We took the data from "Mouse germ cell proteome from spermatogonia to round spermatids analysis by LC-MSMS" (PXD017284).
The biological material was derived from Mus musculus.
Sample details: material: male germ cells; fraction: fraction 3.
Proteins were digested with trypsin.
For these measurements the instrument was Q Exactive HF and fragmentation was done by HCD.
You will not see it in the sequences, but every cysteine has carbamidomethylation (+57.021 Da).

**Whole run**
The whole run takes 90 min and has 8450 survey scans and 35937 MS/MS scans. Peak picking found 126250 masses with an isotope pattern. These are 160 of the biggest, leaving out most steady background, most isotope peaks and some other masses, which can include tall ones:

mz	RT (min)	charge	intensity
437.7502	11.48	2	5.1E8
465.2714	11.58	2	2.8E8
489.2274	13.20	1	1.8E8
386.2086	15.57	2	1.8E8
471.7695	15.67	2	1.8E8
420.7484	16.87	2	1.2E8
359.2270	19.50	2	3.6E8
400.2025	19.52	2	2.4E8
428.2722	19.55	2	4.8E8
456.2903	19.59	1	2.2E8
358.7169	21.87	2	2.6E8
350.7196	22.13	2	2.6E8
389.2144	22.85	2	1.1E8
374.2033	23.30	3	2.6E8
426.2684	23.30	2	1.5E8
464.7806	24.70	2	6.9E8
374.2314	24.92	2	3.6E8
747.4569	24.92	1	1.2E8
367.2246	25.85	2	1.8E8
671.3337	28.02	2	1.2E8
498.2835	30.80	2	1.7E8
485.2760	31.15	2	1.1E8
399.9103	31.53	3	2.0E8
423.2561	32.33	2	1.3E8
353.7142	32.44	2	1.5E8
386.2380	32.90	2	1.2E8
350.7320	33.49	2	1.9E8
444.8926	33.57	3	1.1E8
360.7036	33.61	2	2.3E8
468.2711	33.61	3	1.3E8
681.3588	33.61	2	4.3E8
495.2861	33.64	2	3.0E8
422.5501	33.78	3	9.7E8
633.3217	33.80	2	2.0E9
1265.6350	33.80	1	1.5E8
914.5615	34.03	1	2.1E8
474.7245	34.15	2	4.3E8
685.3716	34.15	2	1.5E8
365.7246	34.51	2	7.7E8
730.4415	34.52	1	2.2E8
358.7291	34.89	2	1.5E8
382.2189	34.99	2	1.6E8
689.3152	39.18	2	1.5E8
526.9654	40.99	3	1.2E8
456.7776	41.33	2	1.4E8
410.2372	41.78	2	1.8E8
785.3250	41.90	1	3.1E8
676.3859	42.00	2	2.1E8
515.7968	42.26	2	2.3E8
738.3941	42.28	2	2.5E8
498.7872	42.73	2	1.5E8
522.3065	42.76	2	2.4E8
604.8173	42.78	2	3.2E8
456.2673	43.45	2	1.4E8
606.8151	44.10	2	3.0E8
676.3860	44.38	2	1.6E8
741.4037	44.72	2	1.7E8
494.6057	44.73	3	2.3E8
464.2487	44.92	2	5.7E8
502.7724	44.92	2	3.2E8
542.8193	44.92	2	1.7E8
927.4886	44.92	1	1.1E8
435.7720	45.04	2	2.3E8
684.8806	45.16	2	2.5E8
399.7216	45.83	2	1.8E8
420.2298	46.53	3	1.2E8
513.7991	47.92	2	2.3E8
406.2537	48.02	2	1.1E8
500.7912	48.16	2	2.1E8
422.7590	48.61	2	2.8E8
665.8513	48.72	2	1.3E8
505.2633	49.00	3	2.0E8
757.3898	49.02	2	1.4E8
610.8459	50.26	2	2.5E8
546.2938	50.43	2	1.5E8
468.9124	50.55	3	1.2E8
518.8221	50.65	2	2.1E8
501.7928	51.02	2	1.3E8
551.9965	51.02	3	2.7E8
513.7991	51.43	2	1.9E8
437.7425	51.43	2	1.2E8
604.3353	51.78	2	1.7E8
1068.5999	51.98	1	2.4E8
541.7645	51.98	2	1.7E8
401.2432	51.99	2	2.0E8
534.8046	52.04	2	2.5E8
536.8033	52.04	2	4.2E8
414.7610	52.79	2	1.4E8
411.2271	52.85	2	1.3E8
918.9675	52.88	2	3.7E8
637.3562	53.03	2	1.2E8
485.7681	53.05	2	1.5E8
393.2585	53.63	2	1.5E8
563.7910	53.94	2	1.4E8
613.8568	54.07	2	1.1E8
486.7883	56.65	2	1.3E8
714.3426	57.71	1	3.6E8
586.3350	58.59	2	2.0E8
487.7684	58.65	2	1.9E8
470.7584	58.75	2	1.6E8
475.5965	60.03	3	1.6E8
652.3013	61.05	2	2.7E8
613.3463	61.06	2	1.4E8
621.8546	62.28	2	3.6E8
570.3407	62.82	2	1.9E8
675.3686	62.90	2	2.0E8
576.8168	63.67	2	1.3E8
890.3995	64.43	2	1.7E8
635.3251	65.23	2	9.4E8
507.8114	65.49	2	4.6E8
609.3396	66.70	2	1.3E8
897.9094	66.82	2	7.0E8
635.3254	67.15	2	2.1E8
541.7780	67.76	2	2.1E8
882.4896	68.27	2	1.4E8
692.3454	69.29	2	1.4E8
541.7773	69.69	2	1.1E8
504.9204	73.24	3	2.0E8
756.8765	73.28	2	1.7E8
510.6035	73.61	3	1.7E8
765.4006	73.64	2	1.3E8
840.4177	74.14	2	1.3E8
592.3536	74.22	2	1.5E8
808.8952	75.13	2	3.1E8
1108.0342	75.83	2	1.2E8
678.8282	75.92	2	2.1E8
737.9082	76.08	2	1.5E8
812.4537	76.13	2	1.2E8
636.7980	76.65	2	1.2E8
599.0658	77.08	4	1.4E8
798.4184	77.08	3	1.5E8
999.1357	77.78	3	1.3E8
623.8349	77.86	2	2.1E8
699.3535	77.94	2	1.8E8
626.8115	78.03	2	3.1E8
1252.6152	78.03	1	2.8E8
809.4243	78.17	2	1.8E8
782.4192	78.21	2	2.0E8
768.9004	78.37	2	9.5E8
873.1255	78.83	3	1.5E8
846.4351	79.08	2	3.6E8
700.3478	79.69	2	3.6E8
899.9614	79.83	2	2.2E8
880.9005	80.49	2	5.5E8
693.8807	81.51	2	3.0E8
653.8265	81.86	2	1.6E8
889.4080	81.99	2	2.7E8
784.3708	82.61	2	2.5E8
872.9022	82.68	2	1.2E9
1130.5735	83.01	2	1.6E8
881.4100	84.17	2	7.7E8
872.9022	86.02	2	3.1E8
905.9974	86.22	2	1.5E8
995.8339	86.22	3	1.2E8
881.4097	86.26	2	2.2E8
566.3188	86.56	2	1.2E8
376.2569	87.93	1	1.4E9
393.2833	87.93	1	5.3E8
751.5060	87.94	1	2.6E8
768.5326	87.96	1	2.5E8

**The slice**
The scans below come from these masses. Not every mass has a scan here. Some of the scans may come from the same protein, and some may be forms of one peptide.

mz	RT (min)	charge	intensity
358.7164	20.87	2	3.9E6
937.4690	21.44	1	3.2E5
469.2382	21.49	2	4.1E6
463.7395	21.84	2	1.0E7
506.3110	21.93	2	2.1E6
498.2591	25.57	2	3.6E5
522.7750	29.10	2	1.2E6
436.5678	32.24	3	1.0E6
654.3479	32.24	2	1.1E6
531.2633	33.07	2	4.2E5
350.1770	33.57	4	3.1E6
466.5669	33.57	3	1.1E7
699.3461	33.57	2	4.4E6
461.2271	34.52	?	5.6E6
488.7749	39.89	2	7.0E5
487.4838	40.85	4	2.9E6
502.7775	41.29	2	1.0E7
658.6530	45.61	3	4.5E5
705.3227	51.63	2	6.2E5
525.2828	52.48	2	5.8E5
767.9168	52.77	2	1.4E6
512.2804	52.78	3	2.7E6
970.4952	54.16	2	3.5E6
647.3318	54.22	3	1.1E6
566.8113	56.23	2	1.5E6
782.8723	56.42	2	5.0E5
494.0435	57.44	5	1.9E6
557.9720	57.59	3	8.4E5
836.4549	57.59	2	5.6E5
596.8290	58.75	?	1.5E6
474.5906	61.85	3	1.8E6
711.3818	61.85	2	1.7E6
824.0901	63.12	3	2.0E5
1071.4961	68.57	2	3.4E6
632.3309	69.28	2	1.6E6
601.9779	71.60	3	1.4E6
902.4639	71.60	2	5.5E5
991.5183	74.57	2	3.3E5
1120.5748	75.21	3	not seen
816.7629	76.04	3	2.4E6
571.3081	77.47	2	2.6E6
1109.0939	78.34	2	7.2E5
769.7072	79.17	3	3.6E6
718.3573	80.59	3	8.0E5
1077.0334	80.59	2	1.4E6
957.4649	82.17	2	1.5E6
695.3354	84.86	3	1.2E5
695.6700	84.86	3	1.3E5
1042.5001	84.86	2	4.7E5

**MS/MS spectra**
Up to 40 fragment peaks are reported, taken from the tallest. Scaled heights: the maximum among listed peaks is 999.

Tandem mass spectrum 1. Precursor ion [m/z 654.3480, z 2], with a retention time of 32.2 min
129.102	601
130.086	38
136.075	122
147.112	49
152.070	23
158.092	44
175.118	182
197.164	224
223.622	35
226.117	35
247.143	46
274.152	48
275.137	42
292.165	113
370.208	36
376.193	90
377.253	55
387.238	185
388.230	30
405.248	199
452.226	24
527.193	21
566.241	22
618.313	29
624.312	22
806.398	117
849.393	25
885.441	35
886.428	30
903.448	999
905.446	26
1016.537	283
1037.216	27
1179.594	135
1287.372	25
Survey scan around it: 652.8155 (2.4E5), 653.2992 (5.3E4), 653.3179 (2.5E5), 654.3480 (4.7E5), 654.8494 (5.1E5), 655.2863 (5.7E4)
Rank 1: KYLPSTLESNR
Reliability: confident, 99%
Also possible: none found
Protein: Cell cycle checkpoint protein RAD17 (Rad17, Q6NXW6)
Matched peaks: imm Y = 136.08, y1-NH3 = 158.09, y1 = 175.12, b2-H2O = 274.15, b2-NH3 = 275.14, b2 = 292.17, y3 = 376.19, a3 = 377.25, b3-H2O = 387.24, b3 = 405.25, y8^2 = 452.23, y5 = 618.31, y7 = 806.40, y8-H2O = 885.44, y8-NH3 = 886.43, y8 = 903.45, y9 = 1016.54, y10 = 1179.59

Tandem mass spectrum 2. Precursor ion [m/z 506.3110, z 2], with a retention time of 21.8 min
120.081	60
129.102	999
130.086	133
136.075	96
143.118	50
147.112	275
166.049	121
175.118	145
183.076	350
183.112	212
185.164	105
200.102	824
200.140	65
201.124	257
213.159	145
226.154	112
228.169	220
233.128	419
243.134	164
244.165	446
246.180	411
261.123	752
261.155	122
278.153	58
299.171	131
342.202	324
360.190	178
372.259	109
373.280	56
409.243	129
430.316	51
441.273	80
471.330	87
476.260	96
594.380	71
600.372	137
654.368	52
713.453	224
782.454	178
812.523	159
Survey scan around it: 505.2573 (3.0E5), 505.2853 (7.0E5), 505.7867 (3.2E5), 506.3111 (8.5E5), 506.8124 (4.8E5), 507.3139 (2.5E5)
Rank 1: AQVLEVKPK
Reliability: confident, 99%
Also possible: none found
Protein: Cell cycle checkpoint protein RAD17 (Rad17, Q6NXW6)
Matched peaks: y1-H2O = 129.10, y1-NH3 = 130.09, y1 = 147.11, b2-NH3 = 183.08, b2 = 200.10, y2-H2O = 226.15, y2 = 244.17, b3 = 299.17, int VLE = 342.20, y3 = 372.26, int VLEV = 441.27, y4 = 471.33, y5 = 600.37, y6 = 713.45, y7 = 812.52

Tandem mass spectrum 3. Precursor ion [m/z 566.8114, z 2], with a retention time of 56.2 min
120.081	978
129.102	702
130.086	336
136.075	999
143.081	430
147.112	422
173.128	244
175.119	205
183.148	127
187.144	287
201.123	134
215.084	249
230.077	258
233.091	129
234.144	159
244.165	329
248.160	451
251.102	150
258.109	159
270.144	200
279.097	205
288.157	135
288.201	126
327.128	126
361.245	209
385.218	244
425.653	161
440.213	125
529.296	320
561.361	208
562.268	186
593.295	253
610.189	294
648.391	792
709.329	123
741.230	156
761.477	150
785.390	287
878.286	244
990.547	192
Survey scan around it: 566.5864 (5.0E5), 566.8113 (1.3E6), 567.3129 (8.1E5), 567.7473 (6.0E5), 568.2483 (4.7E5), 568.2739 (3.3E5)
Rank 1: AAN(deam)NISSLLTK
Reliability: fairly confident, 95%
Also possible: none found
Protein: tRNA (guanine(6)-N(2))-methyltransferase THUMP3 (Thumpd3, P97770)
Matched peaks: y1-H2O = 129.10, y1-NH3 = 130.09, b2 = 143.08, y1 = 147.11, y2 = 248.16, b3 = 258.11, int ISS-H2O = 270.14, int ISS = 288.16, y3 = 361.25, y5 = 561.36, y6 = 648.39, y7 = 761.48, y9 = 990.55

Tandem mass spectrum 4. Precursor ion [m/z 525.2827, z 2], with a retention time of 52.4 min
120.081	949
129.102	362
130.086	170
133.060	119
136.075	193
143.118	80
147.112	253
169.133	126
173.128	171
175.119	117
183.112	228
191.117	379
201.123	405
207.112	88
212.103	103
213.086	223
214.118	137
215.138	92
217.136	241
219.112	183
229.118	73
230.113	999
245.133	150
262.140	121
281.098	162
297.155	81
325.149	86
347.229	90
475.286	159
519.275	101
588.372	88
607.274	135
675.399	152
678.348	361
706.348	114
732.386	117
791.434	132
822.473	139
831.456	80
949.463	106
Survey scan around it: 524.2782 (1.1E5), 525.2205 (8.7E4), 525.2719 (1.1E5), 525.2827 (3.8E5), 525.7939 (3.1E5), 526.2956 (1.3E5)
Rank 1: AFVNVGDLSK
Reliability: confident, 99%
Also possible: none found
Protein: Zinc finger and BTB domain-containing protein 17 (Zbtb17, Q60821)
Matched peaks: imm F = 120.08, y1-H2O = 129.10, y1-NH3 = 130.09, y1 = 147.11, a2 = 191.12, b2 = 219.11, y3 = 347.23, y5 = 519.28, y7 = 732.39, y8 = 831.46

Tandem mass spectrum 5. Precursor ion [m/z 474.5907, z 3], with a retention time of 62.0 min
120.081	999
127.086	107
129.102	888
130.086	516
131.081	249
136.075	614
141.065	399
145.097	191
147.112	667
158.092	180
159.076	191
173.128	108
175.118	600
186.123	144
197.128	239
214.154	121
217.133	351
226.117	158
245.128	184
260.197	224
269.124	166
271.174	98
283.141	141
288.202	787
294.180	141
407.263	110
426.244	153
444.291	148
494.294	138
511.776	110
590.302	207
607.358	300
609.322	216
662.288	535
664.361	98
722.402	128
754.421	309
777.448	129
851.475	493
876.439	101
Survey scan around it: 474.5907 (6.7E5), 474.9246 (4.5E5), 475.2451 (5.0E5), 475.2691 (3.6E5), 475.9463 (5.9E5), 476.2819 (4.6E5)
Rank 1: GTQLGDKLDSFIK
Reliability: confident, 99%
Also possible: none found
Protein: Guided entry of tail-anchored proteins factor CAMLG (Camlg, P49070)
Matched peaks: imm F = 120.08, y1-H2O = 129.10, y1-NH3 = 130.09, a2 = 131.08, b2-H2O = 141.07, y1 = 147.11, b2 = 159.08, y2 = 260.20, b3-H2O = 269.12, y3 = 407.26, y4 = 494.29, y9^2 = 511.78, y5 = 609.32, y6 = 722.40

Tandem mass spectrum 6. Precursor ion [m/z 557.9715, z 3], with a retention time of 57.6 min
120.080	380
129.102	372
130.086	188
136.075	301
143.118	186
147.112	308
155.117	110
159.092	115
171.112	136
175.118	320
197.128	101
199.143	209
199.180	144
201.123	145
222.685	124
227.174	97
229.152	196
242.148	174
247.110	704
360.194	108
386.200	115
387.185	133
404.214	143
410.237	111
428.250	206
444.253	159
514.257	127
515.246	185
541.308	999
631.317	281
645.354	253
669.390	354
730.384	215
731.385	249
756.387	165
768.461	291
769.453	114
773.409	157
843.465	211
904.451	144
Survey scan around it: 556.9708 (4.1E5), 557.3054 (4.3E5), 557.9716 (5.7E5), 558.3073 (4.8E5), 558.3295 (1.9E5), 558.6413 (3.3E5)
Rank 1: KGLELQVMQLQQEK
Reliability: confident, 99%
Also possible: none found
Protein: FYVE and coiled-coil domain-containing protein 1 (Fyco1, Q8VDC1)
Matched peaks: y1-H2O = 129.10, y1-NH3 = 130.09, y1 = 147.11, y3-H2O = 386.20, y3-NH3 = 387.19, y3 = 404.21, b4-H2O = 410.24, b4 = 428.25, y4-H2O = 514.26, y4-NH3 = 515.25, y5 = 645.35, b6 = 669.39, y6-NH3 = 756.39, b7 = 768.46, y6 = 773.41, y7 = 904.45

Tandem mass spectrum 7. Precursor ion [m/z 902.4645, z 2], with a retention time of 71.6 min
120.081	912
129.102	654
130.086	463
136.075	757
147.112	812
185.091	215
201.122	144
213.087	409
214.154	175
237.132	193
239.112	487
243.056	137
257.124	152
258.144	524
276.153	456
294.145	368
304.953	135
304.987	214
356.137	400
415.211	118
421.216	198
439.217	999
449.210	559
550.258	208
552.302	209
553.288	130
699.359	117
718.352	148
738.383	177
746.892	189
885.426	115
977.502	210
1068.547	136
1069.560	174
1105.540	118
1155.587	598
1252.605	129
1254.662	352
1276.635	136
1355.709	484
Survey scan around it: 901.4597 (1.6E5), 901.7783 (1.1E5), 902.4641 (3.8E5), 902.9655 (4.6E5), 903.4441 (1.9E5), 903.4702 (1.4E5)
Rank 1: DPVHTVSLQQFIYEK
Reliability: confident, 99%
Also possible: none found
Protein: Importin-11 (Ipo11, Q8K2V6)
Matched peaks: imm F = 120.08, y1-H2O = 129.10, y1-NH3 = 130.09, imm Y = 136.08, y1 = 147.11, a2 = 185.09, int TV = 201.12, b2 = 213.09, int VH = 237.13, int HT = 239.11, int QQ = 257.12, y2-H2O = 258.14, y2 = 276.15, b3-H2O = 294.15, a4 = 421.22, y3 = 439.22, b4 = 449.21, b5 = 550.26, y4 = 552.30, b10^2 = 553.29, y5 = 699.36, b7-H2O = 718.35, y12-NH3^2 = 738.38, y12^2 = 746.89, b9 = 977.50, y8 = 1068.55, y8 13C = 1069.56, b10 = 1105.54, y9 = 1155.59, b11 = 1252.61, y10 = 1254.66, y11 = 1355.71

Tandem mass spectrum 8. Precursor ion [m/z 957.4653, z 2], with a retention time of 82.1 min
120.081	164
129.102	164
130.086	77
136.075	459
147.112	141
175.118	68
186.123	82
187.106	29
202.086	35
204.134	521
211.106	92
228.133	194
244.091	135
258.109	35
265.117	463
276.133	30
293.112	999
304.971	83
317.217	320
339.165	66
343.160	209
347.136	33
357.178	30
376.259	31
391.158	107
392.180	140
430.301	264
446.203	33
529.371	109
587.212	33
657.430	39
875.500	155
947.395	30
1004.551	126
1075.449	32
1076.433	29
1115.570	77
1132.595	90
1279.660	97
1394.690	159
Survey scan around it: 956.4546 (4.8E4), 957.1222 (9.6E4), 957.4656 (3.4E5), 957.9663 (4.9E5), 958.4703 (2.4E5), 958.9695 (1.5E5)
Rank 1: YEVQDFQESMQVLLGK
Reliability: confident, 99%
Also possible: none found
Protein: A-kinase anchor protein 9 (Akap9, Q70FJ1)
Matched peaks: imm F = 120.08, y1-H2O = 129.10, y1-NH3 = 130.09, imm Y = 136.08, y1 = 147.11, y2-H2O = 186.12, y2-NH3 = 187.11, y2 = 204.13, int VQ = 228.13, int QD = 244.09, int QE = 258.11, a2 = 265.12, int FQ = 276.13, b2 = 293.11, y3 = 317.22, int EVQ-H2O = 339.17, int VQD = 343.16, int SMQ = 347.14, int EVQ = 357.18, int QDF = 391.16, b3 = 392.18, y4 = 430.30, int SMQV = 446.20, y5 = 529.37, y6 = 657.43, y8 = 875.50, y9 = 1004.55, y10-NH3 = 1115.57, y10 = 1132.60, y11 = 1279.66, y12 = 1394.69

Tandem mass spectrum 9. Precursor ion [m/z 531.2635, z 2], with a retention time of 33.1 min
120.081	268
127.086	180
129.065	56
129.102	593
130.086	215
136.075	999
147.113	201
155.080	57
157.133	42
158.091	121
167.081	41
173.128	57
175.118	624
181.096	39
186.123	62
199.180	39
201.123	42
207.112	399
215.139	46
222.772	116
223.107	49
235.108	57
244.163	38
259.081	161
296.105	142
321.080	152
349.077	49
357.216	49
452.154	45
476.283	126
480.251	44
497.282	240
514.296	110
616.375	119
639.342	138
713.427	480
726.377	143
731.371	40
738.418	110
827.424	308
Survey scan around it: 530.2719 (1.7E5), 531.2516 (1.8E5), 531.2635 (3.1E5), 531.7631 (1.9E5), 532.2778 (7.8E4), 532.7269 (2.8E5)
Rank 1: AYTSYSTLR
Reliability: confident, 99%
Also possible: none found
Protein: Zinc finger protein s11-6 (Zfp617, Q9Z2X6)
Matched peaks: imm Y = 136.08, y1-NH3 = 158.09, y1 = 175.12, a2 = 207.11, int TL = 215.14, b2 = 235.11, y4 = 476.28, y5 = 639.34, y6 = 726.38, y7 = 827.42

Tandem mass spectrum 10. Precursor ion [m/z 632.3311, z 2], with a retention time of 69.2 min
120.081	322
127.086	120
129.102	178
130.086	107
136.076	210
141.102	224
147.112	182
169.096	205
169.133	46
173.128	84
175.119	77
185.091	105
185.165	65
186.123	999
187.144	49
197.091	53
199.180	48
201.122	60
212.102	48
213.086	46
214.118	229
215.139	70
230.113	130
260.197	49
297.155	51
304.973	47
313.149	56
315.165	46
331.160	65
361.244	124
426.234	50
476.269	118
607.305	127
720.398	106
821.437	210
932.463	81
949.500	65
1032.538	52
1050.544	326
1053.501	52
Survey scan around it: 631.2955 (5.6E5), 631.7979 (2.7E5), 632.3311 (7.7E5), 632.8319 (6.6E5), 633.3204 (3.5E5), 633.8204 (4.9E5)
Rank 1: NVTQTLMDTLK
Reliability: confident, 99%
Also possible: none found
Protein: Rab3 GTPase-activating protein non-catalytic subunit (Rab3gap2, Q8BMG7)
Matched peaks: y1-H2O = 129.10, y1-NH3 = 130.09, y1 = 147.11, int VT-CO = 173.13, a2 = 186.12, int TL-CO = 187.14, b2-NH3 = 197.09, int VT = 201.12, int TQ-H2O = 212.10, b2 = 214.12, int TL = 215.14, int TQ = 230.11, y2 = 260.20, b3-H2O = 297.16, int TQT-H2O = 313.15, b3 = 315.17, int TQT = 331.16, y3 = 361.24, y4 = 476.27, y5 = 607.31, y6 = 720.40, y7 = 821.44, y8 = 949.50, y9-H2O = 1032.54, y9 = 1050.54

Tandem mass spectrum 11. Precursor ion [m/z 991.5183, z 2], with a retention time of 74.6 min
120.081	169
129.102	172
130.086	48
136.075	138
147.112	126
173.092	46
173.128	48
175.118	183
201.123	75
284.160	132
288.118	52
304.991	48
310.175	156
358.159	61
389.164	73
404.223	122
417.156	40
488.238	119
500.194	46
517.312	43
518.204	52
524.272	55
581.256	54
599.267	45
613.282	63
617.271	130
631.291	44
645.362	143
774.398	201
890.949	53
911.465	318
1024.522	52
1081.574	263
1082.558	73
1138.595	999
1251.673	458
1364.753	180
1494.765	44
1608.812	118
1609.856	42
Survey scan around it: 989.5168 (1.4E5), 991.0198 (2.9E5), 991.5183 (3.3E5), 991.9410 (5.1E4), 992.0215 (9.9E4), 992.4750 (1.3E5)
Rank 1: VTTADELLGGLHEQLTQR isolated at M+1
Reliability: confident, 99%
Also possible: none found
Protein: A-kinase anchor protein 9 (Akap9, Q70FJ1)
Matched peaks: int TA = 173.09, a2 = 173.13, y1 = 175.12, b2 = 201.12, b3-H2O = 284.16, int TAD = 288.12, int DEL = 358.16, int TTAD = 389.16, y3 = 404.22, int TADE = 417.16, b5 = 488.24, y4 = 517.31, b6-H2O = 599.27, b6 = 617.27, y5 = 645.36, y6 = 774.40, y16^2 = 890.95, y7 = 911.47, y9 = 1081.57, y10 = 1138.60, y11 = 1251.67, y12 = 1364.75, y14 = 1608.81

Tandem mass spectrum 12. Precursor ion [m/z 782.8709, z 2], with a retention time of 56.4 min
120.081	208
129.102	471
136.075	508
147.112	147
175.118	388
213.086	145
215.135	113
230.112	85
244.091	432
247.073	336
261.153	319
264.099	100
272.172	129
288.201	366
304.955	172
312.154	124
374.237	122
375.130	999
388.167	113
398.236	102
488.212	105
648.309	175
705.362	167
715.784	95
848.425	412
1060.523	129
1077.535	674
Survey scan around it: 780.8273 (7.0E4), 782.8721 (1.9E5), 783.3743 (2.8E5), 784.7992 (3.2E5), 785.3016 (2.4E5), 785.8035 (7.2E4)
Rank 1: MDQITQSLCNLNK
Reliability: confident, 99%
Also possible: none found
Protein: A-kinase anchor protein 9 (Akap9, Q70FJ1)
Matched peaks: y1-H2O = 129.10, y1 = 147.11, int IT = 215.14, int TQ = 230.11, int DQ = 244.09, b2 = 247.07, y2 = 261.15, y3 = 374.24, b3 = 375.13, b4 = 488.21, y5 = 648.31, y7 = 848.43, y9 = 1077.54

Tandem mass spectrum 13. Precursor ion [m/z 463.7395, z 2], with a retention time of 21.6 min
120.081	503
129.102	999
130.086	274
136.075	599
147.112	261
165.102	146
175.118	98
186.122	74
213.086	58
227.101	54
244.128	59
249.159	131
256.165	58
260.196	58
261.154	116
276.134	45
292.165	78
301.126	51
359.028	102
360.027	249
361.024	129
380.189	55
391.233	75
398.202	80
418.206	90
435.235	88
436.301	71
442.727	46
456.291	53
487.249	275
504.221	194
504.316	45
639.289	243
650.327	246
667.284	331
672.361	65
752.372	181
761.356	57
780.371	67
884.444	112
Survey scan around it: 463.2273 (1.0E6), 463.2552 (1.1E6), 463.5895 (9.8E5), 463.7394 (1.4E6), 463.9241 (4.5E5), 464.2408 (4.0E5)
Rank 1: RMESYIK
Reliability: fairly confident, 90%
Also possible: none found
Protein: Gene model 773, (NCBI) (Gm773, Q3TML4)
Matched peaks: y1-H2O = 129.10, y1-NH3 = 130.09, imm Y = 136.08, y1 = 147.11, y2 = 260.20, b4 = 504.22, a5 = 639.29, b5 = 667.28, a6 = 752.37, b6 = 780.37

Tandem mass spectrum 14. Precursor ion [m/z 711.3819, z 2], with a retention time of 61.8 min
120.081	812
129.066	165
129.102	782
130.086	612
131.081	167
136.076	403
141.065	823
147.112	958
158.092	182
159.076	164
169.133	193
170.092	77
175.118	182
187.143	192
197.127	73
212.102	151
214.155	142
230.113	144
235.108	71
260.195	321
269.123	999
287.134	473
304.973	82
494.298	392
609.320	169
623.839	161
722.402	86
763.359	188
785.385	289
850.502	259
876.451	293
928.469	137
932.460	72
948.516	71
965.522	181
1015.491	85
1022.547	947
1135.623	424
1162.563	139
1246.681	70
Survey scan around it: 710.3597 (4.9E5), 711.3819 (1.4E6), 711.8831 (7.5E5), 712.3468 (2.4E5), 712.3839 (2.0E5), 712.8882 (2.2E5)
Same neutral mass as scan 5, at another charge and at about the same time. The peaks in common include that scan's b2, y1, y2, y4, y5 and y6.
Rank 1: GTQLGDKLDSFIK
Reliability: confident, 99%
Also possible: none found
Protein: Guided entry of tail-anchored proteins factor CAMLG (Camlg, P49070)
Matched peaks: imm F = 120.08, y1-H2O = 129.10, y1-NH3 = 130.09, a2 = 131.08, b2-H2O = 141.07, y1 = 147.11, b2 = 159.08, int TQ-H2O = 212.10, int TQ = 230.11, int SF = 235.11, y2 = 260.20, b3-H2O = 269.12, b3 = 287.13, y4 = 494.30, y5 = 609.32, y11-NH3^2 = 623.84, y6 = 722.40, y7 = 850.50, b9 = 928.47, y8 = 965.52, b10 = 1015.49, y9 = 1022.55, y10 = 1135.62, b11 = 1162.56

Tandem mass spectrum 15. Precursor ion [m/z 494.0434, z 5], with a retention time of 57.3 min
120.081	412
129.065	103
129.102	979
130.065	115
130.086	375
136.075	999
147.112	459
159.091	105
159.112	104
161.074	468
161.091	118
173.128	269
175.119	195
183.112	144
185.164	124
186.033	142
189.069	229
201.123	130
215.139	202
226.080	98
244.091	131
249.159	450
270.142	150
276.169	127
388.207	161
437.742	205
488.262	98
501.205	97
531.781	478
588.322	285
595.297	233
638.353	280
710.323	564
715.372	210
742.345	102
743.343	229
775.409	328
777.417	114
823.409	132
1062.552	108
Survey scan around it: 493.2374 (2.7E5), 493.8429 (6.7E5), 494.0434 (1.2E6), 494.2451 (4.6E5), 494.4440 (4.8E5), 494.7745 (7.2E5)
Rank 1: GMENLDKDNSSVLSSIHSEFKK isolated at M+1
Reliability: fairly confident, 90%
Also possible: none found
Protein: Gene model 773, (NCBI) (Gm773, Q3TML4)
Matched peaks: imm F = 120.08, y1-H2O = 129.10, y1-NH3 = 130.09, y1 = 147.11, a2 = 161.07, b2 = 189.07, y6^2 = 388.21, y8^2 = 488.26, int HSEF = 501.21, y9^2 = 531.78, y10^2 = 588.32, y5 = 638.35, y6 = 775.41, y9 = 1062.55

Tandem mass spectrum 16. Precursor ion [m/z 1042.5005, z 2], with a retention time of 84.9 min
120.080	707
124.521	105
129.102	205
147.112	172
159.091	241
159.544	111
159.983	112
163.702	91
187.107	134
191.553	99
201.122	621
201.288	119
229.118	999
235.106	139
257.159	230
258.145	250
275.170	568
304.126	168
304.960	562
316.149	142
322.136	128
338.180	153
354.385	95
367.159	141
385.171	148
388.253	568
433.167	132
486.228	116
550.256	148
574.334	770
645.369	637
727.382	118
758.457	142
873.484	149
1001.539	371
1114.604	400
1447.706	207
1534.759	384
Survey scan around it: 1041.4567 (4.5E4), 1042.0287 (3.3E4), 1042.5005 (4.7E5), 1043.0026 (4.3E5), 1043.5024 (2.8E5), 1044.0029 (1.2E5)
Rank 1: VESSFSSDMLQDLAWLQK
Reliability: confident, 99%
Also possible: none found
Protein: E3 ubiquitin-protein ligase SHPRH (Shprh, Q7TPQ3)
Matched peaks: imm F = 120.08, y1-H2O = 129.10, y1 = 147.11, imm W = 159.09, a2 = 201.12, b2 = 229.12, int SF = 235.11, y2-H2O = 257.16, y2-NH3 = 258.15, y2 = 275.17, b3 = 316.15, b4-H2O = 385.17, y3 = 388.25, b5 = 550.26, y4 = 574.33, y5 = 645.37, y6 = 758.46, y7 = 873.48, y8 = 1001.54, y9 = 1114.60, y12 = 1447.71, y13 = 1534.76

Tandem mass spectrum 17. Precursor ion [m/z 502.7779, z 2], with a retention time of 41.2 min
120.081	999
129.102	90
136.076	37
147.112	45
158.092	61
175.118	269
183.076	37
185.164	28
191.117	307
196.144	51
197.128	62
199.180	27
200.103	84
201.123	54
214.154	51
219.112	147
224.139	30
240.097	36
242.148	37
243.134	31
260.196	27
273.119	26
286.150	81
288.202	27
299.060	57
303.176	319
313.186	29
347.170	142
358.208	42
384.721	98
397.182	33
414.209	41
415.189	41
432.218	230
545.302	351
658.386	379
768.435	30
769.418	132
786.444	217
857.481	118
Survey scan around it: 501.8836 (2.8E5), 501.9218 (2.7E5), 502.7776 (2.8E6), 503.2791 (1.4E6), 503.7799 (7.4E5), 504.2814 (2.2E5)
Rank 1: FAQLIEQR
Reliability: confident, 99%
Also possible: none found
Protein: Lysophosphatidic acid phosphatase type 6 (Acp6, Q8BP40)
Matched peaks: imm F = 120.08, y1-NH3 = 158.09, y1 = 175.12, a2 = 191.12, int AQ = 200.10, int QL-CO = 214.15, b2 = 219.11, int QL = 242.15, int IE = 243.13, y2-NH3 = 286.15, y2 = 303.18, int AQL = 313.19, b3 = 347.17, y6-H2O^2 = 384.72, y3-H2O = 414.21, y3-NH3 = 415.19, y3 = 432.22, y4 = 545.30, y5 = 658.39, y6-H2O = 768.44, y6-NH3 = 769.42, y6 = 786.44, y7 = 857.48

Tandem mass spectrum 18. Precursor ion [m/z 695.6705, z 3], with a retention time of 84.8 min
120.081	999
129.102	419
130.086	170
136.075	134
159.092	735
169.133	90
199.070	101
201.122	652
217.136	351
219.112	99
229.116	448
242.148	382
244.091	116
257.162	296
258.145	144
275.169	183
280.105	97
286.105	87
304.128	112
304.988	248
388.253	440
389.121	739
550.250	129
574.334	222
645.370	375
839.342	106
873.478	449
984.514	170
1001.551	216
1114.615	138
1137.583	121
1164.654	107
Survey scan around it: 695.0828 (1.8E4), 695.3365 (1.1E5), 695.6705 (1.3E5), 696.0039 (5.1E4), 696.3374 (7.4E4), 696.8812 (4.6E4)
Rank 1: VESSFSSDMLQDLAWLQK isolated at M+1
Reliability: confident, 99%
Also possible: none found
Protein: E3 ubiquitin-protein ligase SHPRH (Shprh, Q7TPQ3)
Matched peaks: imm F = 120.08, y1-H2O = 129.10, y1-NH3 = 130.09, imm W = 159.09, a2 = 201.12, b2 = 229.12, int LQ = 242.15, int QD = 244.09, y2-H2O = 257.16, y2-NH3 = 258.15, y2 = 275.17, y3 = 388.25, b5 = 550.25, y4 = 574.33, y5 = 645.37, b8 = 839.34, y7 = 873.48, y8-NH3 = 984.51, y8 = 1001.55, y9 = 1114.62

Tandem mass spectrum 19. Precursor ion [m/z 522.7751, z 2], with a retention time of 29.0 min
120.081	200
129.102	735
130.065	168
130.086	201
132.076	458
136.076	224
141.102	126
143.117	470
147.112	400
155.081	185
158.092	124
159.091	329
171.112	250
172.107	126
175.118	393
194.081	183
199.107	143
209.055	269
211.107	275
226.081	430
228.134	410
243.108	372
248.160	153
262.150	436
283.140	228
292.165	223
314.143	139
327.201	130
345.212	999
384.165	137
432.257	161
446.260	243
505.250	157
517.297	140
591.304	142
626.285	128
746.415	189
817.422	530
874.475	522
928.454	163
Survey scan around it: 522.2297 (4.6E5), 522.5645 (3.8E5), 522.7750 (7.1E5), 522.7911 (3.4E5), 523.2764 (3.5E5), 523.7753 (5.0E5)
Rank 1: VQGGWATPTK
Reliability: confident, 99%
Also possible: none found
Protein: Alpha-ketoglutarate-dependent dioxygenase alkB homolog 3 (Alkbh3, Q8K1E6)
Matched peaks: y1-H2O = 129.10, y1-NH3 = 130.09, y1 = 147.11, imm W = 159.09, b2-NH3 = 211.11, b2 = 228.13, int QGG = 243.11, y2 = 248.16, y3-H2O = 327.20, y3 = 345.21, y4 = 446.26, y5 = 517.30, y8 = 817.42, y9-NH3 = 928.45

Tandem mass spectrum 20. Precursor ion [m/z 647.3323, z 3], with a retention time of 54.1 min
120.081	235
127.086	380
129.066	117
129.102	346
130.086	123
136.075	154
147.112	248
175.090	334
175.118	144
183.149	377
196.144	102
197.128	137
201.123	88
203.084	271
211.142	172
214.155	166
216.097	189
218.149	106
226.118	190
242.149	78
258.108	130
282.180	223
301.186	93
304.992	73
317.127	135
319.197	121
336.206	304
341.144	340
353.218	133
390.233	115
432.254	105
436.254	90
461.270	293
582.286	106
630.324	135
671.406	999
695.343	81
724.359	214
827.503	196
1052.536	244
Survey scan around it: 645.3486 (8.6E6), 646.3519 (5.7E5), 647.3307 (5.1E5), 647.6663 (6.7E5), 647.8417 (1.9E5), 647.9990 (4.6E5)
Rank 1: AMNPQDLQNTGVPIAATAK
Reliability: confident, 99%
Also possible: none found
Protein: Rab3 GTPase-activating protein non-catalytic subunit (Rab3gap2, Q8BMG7)
Matched peaks: y1-H2O = 129.10, y1-NH3 = 130.09, y1 = 147.11, a2 = 175.09, int PI-CO = 183.15, int VP = 197.13, y2-NH3 = 201.12, b2 = 203.08, int PI = 211.14, int LQ-CO = 214.16, int NT = 216.10, y2 = 218.15, int PQ = 226.12, int LQ = 242.15, int PIA = 282.18, y3-H2O = 301.19, b3 = 317.13, y3 = 319.20, y7^2 = 336.21, int PQD = 341.14, int PIAA = 353.22, y4 = 390.23, y5 = 461.27, int PQDLQ = 582.29, y7 = 671.41, y9 = 827.50

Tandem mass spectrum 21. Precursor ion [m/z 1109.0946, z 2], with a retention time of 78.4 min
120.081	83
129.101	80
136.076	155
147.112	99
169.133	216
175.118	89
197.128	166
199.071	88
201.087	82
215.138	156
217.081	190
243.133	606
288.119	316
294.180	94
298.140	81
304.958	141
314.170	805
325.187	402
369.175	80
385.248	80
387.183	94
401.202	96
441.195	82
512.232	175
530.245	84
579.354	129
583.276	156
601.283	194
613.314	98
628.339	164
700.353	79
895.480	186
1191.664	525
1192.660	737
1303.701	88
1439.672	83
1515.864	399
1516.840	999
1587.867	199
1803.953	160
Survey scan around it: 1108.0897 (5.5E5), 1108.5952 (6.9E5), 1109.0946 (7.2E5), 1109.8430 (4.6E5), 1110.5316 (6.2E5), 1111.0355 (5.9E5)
Rank 1: LEAVSEAPVQPSLSIDSVVFK isolated at M+2
Reliability: leaning, 80%
Also possible: LEAVSEAPVQ(deam)PSLSIDSVVFK isolated at M+1 (doubtful, 10%)
Deamidation and a 13C precursor both add about 1 Da.
Protein: a variant or close relative of A-kinase anchor protein 9 (Akap9, Q70FJ1)
Matched peaks (top candidate): imm F = 120.08, y1-H2O = 129.10, y1 = 147.11, a2 = 215.14, b2 = 243.13, int SEA = 288.12, y2 = 294.18, int EAP = 298.14, b3 = 314.17, int PVQ = 325.19, int DSVV = 401.20, y5 = 579.35, b7 = 700.35, y11 = 1191.66, y11 13C = 1192.66, b13-H2O = 1303.70, y14 = 1515.86

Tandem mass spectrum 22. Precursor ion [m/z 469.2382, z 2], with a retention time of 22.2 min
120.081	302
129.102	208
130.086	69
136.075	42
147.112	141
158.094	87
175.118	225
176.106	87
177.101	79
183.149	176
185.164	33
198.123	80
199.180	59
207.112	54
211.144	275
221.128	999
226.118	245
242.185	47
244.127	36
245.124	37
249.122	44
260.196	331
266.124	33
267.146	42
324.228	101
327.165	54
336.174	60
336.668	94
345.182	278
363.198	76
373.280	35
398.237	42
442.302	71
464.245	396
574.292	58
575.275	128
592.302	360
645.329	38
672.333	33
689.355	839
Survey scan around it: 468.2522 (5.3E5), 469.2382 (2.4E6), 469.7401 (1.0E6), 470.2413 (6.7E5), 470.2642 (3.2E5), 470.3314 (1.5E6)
Rank 1: TFPQTTSR
Reliability: confident, 99%
Also possible: none found
Protein: Gene model 773, (NCBI) (Gm773, Q3TML4)
Matched peaks: imm F = 120.08, y1-NH3 = 158.09, y1 = 175.12, int PQ-CO = 198.12, a2 = 221.13, int PQ = 226.12, y2-NH3 = 245.12, b2 = 249.12, int PQT = 327.17, y6-H2O^2 = 336.17, y6-NH3^2 = 336.67, y6^2 = 345.18, y3 = 363.20, y4 = 464.25, y5-H2O = 574.29, b5 = 575.28, y5 = 592.30, y6-NH3 = 672.33, y6 = 689.36

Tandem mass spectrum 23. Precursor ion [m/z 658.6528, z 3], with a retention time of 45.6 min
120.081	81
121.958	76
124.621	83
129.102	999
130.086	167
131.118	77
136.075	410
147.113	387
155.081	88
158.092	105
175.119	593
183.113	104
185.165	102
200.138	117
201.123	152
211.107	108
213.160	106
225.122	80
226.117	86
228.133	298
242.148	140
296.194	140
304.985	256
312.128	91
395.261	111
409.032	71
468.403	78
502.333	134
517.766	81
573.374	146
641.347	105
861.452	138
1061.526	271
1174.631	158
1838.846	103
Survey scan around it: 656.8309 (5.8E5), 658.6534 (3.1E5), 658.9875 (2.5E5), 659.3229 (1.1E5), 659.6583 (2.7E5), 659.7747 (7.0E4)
Rank 1: LNCTSSHLAECQATLLR
Reliability: fairly confident, 90%
Also possible: none found
Protein: FYVE and coiled-coil domain-containing protein 1 (Fyco1, Q8VDC1)
Matched peaks: y1-NH3 = 158.09, y1 = 175.12, a2 = 200.14, b2-NH3 = 211.11, b2 = 228.13, int SSH = 312.13, y4 = 502.33, y5 = 573.37, y7 = 861.45, y9 = 1061.53, y10 = 1174.63

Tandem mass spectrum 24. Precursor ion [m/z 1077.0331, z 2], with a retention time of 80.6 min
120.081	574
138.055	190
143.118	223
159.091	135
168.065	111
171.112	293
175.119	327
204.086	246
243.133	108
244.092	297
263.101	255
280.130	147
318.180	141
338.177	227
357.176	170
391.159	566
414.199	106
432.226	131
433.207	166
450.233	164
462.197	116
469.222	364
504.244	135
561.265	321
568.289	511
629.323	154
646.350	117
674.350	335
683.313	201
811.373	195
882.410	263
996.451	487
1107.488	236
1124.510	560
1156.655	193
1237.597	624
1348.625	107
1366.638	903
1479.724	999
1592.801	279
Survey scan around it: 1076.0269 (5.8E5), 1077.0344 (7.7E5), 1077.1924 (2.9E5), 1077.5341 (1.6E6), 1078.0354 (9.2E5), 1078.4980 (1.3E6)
Rank 1: AVFDQIIELQNAQDVMYR
Reliability: confident, 99%
Also possible: none found
Protein: Gamma-tubulin complex component 3 (Tubgcp3, P58854)
Matched peaks: imm F = 120.08, a2 = 143.12, b2 = 171.11, y1 = 175.12, int IE = 243.13, int DQ = 244.09, int FD = 263.10, b3 = 318.18, y2 = 338.18, int DQI = 357.18, int FDQ = 391.16, int AQDV = 414.20, b4 = 433.21, y3 = 469.22, int FDQI = 504.24, b5 = 561.27, y4 = 568.29, a6 = 646.35, b6 = 674.35, y5 = 683.31, y6 = 811.37, y7 = 882.41, y8 = 996.45, y9-NH3 = 1107.49, y9 = 1124.51, y10 = 1237.60, y11-H2O = 1348.63, y11 = 1366.64, y12 = 1479.72, y13 = 1592.80

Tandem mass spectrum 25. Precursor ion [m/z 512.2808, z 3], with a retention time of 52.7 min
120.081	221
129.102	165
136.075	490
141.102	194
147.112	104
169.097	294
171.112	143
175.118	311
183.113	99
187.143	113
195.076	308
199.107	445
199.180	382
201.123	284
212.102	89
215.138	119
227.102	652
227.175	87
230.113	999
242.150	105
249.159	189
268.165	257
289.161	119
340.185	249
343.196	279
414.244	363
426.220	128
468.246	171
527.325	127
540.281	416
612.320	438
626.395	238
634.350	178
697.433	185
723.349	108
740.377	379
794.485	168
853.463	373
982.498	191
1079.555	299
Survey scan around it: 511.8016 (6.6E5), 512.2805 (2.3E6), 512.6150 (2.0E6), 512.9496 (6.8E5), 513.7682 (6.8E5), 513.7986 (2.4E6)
Rank 1: TQLLPELQVSHNR
Reliability: confident, 99%
Also possible: none found
Protein: Importin-11 (Ipo11, Q8K2V6)
Matched peaks: y1 = 175.12, b2-H2O = 212.10, b2 = 230.11, y2 = 289.16, int LPE = 340.19, b3 = 343.20, y3 = 426.22, int PELQ = 468.25, y9^2 = 540.28, y5 = 612.32, y6-NH3 = 723.35, y6 = 740.38, y7 = 853.46, y8 = 982.50, y9 = 1079.56
Apparently also in the isolation window: DIPAVLPAAR, 2+, precursor 511.80. Ions: y4 = 414.24, y5 = 527.33, y6 = 626.40, y7 = 697.43, y8 = 794.49

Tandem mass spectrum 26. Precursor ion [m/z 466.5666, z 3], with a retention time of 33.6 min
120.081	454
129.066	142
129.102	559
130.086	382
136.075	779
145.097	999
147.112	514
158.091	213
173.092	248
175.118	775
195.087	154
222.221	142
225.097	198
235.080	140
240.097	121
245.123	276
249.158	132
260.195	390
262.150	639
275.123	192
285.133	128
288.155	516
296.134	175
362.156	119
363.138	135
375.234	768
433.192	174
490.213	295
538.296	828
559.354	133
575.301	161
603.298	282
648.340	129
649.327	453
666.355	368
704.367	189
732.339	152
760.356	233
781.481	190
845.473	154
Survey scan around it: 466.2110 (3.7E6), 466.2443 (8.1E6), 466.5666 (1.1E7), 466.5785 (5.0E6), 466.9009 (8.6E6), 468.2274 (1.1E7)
Rank 1: ASHHGLEQYLSR
Reliability: confident, 99%
Also possible: none found
Protein: Guided entry of tail-anchored proteins factor CAMLG (Camlg, P49070)
Matched peaks: imm Y = 136.08, y1-NH3 = 158.09, y1 = 175.12, int HG = 195.09, int SH = 225.10, y2-NH3 = 245.12, y2 = 262.15, int HH = 275.12, b3 = 296.13, int SHH = 362.16, y3 = 375.23, b4 = 433.19, b5 = 490.21, y4 = 538.30, a6 = 575.30, b6 = 603.30, y5-H2O = 648.34, y5-NH3 = 649.33, y5 = 666.36, b7 = 732.34

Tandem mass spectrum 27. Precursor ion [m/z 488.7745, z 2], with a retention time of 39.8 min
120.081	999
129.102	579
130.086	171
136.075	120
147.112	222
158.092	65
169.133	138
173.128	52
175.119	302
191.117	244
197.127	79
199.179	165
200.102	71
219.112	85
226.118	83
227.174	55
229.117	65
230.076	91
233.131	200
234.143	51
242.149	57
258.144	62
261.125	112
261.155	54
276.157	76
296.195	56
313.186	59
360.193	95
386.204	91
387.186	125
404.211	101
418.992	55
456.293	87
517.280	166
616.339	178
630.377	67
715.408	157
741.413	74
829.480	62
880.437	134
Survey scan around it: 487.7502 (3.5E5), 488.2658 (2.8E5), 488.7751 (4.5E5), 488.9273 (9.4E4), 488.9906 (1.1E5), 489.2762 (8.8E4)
Rank 1: FAQLIQEK
Reliability: confident, 99%
Also possible: none found
Protein: A-kinase anchor protein 9 (Akap9, Q70FJ1)
Matched peaks: imm F = 120.08, y1-H2O = 129.10, y1-NH3 = 130.09, y1 = 147.11, a2 = 191.12, int LI-CO = 199.18, int AQ = 200.10, b2 = 219.11, int LI = 227.17, int QL = 242.15, y2-H2O = 258.14, y2 = 276.16, int AQL = 313.19, y3-H2O = 386.20, y3-NH3 = 387.19, y3 = 404.21, y5 = 630.38, y6-NH3 = 741.41, y7 = 829.48

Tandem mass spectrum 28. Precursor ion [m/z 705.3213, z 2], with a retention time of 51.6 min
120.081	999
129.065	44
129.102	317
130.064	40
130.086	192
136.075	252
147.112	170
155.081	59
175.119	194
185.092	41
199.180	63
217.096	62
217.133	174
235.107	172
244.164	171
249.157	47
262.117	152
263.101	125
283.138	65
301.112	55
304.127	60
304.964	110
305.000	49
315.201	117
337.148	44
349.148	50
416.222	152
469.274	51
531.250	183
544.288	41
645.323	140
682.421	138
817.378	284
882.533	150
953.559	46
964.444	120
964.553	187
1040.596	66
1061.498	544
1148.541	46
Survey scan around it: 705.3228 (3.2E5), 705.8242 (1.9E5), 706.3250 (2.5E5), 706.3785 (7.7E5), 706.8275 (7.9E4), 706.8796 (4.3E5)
Rank 1: GGFSPFGN(deam)TQGPSR
Reliability: confident, 98%
Also possible: none found
Protein: Rab3 GTPase-activating protein non-catalytic subunit (Rab3gap2, Q8BMG7)
Matched peaks: imm F = 120.08, int GP = 155.08, y1 = 175.12, int SP = 185.09, int FS-H2O = 217.10, int FS = 235.11, b3 = 262.12, int QGP = 283.14, b4 = 349.15, y4 = 416.22, y10^2 = 531.25, y5 = 544.29, y6 = 645.32, y8 = 817.38, y9 = 964.44, y10 = 1061.50, y11 = 1148.54

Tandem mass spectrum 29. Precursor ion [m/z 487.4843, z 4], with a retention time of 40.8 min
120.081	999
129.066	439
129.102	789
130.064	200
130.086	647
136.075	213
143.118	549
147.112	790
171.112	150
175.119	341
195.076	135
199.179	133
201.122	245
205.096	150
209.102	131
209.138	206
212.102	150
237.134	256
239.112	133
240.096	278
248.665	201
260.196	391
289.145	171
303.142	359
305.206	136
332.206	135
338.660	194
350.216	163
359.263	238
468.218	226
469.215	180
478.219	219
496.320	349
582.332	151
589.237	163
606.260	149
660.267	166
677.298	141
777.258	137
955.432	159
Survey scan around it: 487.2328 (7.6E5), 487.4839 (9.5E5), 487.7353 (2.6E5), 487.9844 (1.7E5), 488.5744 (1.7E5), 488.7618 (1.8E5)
Rank 1: no peptide assigned

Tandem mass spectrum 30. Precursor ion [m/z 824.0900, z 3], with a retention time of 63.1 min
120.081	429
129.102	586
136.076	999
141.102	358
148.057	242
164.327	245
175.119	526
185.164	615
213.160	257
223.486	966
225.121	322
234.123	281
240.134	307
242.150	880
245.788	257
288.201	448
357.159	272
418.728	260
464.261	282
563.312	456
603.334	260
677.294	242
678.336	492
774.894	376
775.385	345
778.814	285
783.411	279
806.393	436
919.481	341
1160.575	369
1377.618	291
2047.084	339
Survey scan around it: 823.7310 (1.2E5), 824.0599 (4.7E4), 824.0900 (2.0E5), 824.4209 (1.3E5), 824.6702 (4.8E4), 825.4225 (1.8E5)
Rank 1: LQIQFQHLQANETLQN(deam)STLSR
Reliability: fairly confident, 90%
Also possible: none found
Protein: A-kinase anchor protein 9 (Akap9, Q70FJ1)
Matched peaks: imm F = 120.08, y1 = 175.12, b2-NH3 = 225.12, b2 = 242.15, y5 = 563.31, y6 = 678.34, y7 = 806.39, y8 = 919.48

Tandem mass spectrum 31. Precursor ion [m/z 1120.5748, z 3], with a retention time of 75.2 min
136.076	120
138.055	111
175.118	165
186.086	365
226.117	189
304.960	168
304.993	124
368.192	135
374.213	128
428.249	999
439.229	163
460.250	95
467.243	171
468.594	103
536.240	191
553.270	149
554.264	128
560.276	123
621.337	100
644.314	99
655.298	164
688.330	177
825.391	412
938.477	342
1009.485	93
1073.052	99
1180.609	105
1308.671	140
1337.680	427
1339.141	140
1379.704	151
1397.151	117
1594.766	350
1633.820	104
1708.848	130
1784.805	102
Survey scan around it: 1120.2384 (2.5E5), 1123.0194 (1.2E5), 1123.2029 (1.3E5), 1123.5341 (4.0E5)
Rank 1: GQQGLSLPQVNTDQLALSQAQLEIHQGEAQR isolated at M+2
Reliability: fairly confident, 90%
Also possible: none found
Protein: FYVE and coiled-coil domain-containing protein 1 (Fyco1, Q8VDC1)
Matched peaks: y1 = 175.12, b2 = 186.09, int PQ = 226.12, y3 = 374.21, int PQVN = 439.23, b6-H2O = 553.27, b6-NH3 = 554.26, y5 = 560.28, int PQVNTD = 655.30, y6 = 688.33, y7 = 825.39, y8 = 938.48, y10 = 1180.61, y11 = 1308.67, y24^2 = 1337.68, y12 = 1379.70, y14 = 1594.77, b16-NH3 = 1633.82

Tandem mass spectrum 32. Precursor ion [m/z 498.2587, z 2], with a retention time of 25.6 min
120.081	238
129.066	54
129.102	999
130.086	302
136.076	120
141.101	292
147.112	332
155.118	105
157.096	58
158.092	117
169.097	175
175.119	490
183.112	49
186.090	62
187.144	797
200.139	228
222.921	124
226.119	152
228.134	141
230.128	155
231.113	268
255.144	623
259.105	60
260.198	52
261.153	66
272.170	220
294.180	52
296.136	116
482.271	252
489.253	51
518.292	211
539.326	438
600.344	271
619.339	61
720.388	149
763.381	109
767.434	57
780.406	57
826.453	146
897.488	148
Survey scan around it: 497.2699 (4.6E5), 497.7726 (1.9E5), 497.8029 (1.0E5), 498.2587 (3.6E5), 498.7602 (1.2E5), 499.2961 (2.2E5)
Rank 1: QFTTSGNLK
Reliability: confident, 99%
Also possible: none found
Protein: Zinc finger and BTB domain-containing protein 17 (Zbtb17, Q60821)
Matched peaks: imm F = 120.08, y1-H2O = 129.10, y1-NH3 = 130.09, y1 = 147.11, b2-NH3 = 259.11, y2 = 260.20, prec-H2O^2 = 489.25, y5 = 518.29, y6 = 619.34, y7 = 720.39

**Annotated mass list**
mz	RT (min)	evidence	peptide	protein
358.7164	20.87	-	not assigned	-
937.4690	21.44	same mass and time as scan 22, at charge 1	TFPQTTSR	Gm773
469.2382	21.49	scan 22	TFPQTTSR	Gm773
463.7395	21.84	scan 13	RMESYIK	Gm773
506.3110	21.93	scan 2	AQVLEVKPK	Rad17
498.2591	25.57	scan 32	QFTTSGNLK	Zbtb17
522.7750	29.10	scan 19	VQGGWATPTK	Alkbh3
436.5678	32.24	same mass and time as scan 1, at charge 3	KYLPSTLESNR	Rad17
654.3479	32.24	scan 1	KYLPSTLESNR	Rad17
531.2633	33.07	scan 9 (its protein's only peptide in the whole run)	AYTSYSTLR	Zfp617 (rests on one peptide)
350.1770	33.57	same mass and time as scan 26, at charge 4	ASHHGLEQYLSR	Camlg
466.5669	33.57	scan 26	ASHHGLEQYLSR	Camlg
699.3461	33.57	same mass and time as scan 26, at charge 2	ASHHGLEQYLSR	Camlg
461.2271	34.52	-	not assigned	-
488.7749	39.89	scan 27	FAQLIQEK	Akap9
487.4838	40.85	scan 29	not assigned	-
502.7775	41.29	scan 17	FAQLIEQR	Acp6
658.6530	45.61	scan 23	LNCTSSHLAECQATLLR	Fyco1
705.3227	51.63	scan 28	GGFSPFGN(deam)TQGPSR	Rab3gap2
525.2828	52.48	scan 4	AFVNVGDLSK	Zbtb17
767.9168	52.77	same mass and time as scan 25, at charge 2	TQLLPELQVSHNR	Ipo11
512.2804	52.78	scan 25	TQLLPELQVSHNR	Ipo11
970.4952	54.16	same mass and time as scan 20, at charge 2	AMNPQDLQNTGVPIAATAK	Rab3gap2
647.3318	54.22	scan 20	AMNPQDLQNTGVPIAATAK	Rab3gap2
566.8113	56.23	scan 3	AAN(deam)NISSLLTK	Thumpd3
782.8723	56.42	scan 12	MDQITQSLCNLNK	Akap9
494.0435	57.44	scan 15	GMENLDKDNSSVLSSIHSEFKK isolated at M+1	Gm773
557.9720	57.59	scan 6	KGLELQVMQLQQEK	Fyco1
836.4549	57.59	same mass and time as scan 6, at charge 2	KGLELQVMQLQQEK	Fyco1
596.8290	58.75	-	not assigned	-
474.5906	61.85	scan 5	GTQLGDKLDSFIK	Camlg
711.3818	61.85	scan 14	GTQLGDKLDSFIK	Camlg
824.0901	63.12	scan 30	LQIQFQHLQANETLQN(deam)STLSR	Akap9
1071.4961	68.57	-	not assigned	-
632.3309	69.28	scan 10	NVTQTLMDTLK	Rab3gap2
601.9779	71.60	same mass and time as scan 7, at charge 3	DPVHTVSLQQFIYEK	Ipo11
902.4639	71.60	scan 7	DPVHTVSLQQFIYEK	Ipo11
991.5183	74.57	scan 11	VTTADELLGGLHEQLTQR isolated at M+1	Akap9
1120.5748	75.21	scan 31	GQQGLSLPQVNTDQLALSQAQLEIHQGEAQR isolated at M+2	Fyco1
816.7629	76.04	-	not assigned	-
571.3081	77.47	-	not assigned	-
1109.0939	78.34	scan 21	LEAVSEAPVQPSLSIDSVVFK isolated at M+2 (uncertain)	a variant or close relative of Akap9
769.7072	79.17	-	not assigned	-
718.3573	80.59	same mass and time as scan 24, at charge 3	AVFDQIIELQNAQDVMYR	Tubgcp3
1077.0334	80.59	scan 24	AVFDQIIELQNAQDVMYR	Tubgcp3
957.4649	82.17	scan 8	YEVQDFQESMQVLLGK	Akap9
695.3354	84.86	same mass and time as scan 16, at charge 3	VESSFSSDMLQDLAWLQK	Shprh
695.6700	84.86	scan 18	VESSFSSDMLQDLAWLQK isolated at M+1	Shprh
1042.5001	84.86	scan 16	VESSFSSDMLQDLAWLQK	Shprh

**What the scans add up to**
- Scans 1 and 2: 2 peptides of Cell cycle checkpoint protein RAD17 (Rad17, Q6NXW6). These scans cover residues 50-60 and 118-126 of its 688 residues.
- Scans 4 and 32: 2 peptides of Zinc finger and BTB domain-containing protein 17 (Zbtb17, Q60821). These scans cover residues 473-481 and 585-594 of its 794 residues.
- Scans 5, 14 and 26: 2 peptides of Guided entry of tail-anchored proteins factor CAMLG (Camlg, P49070). These scans cover residues 105-117 and 145-156 of its 294 residues.
- Scans 6, 23 and 31: 3 peptides of FYVE and coiled-coil domain-containing protein 1 (Fyco1, Q8VDC1). These scans cover residues 716-746, 904-917 and 1019-1035 of its 1437 residues.
- Scans 7 and 25: 2 peptides of Importin-11 (Ipo11, Q8K2V6). These scans cover residues 476-488 and 926-940 of its 975 residues.
- Scans 8, 11, 12, 21, 27 and 30: 6 peptides of A-kinase anchor protein 9 (Akap9, Q70FJ1) or of its close relatives.
- Scans 10, 20 and 28: 3 peptides of Rab3 GTPase-activating protein non-catalytic subunit (Rab3gap2, Q8BMG7). These scans cover residues 445-458, 609-619 and 1316-1334 of its 1366 residues.
- Scans 13, 15 and 22: 3 peptides of Gene model 773, (NCBI) (Gm773, Q3TML4). These scans cover residues 79-85, 148-155 and 173-194 of its 206 residues.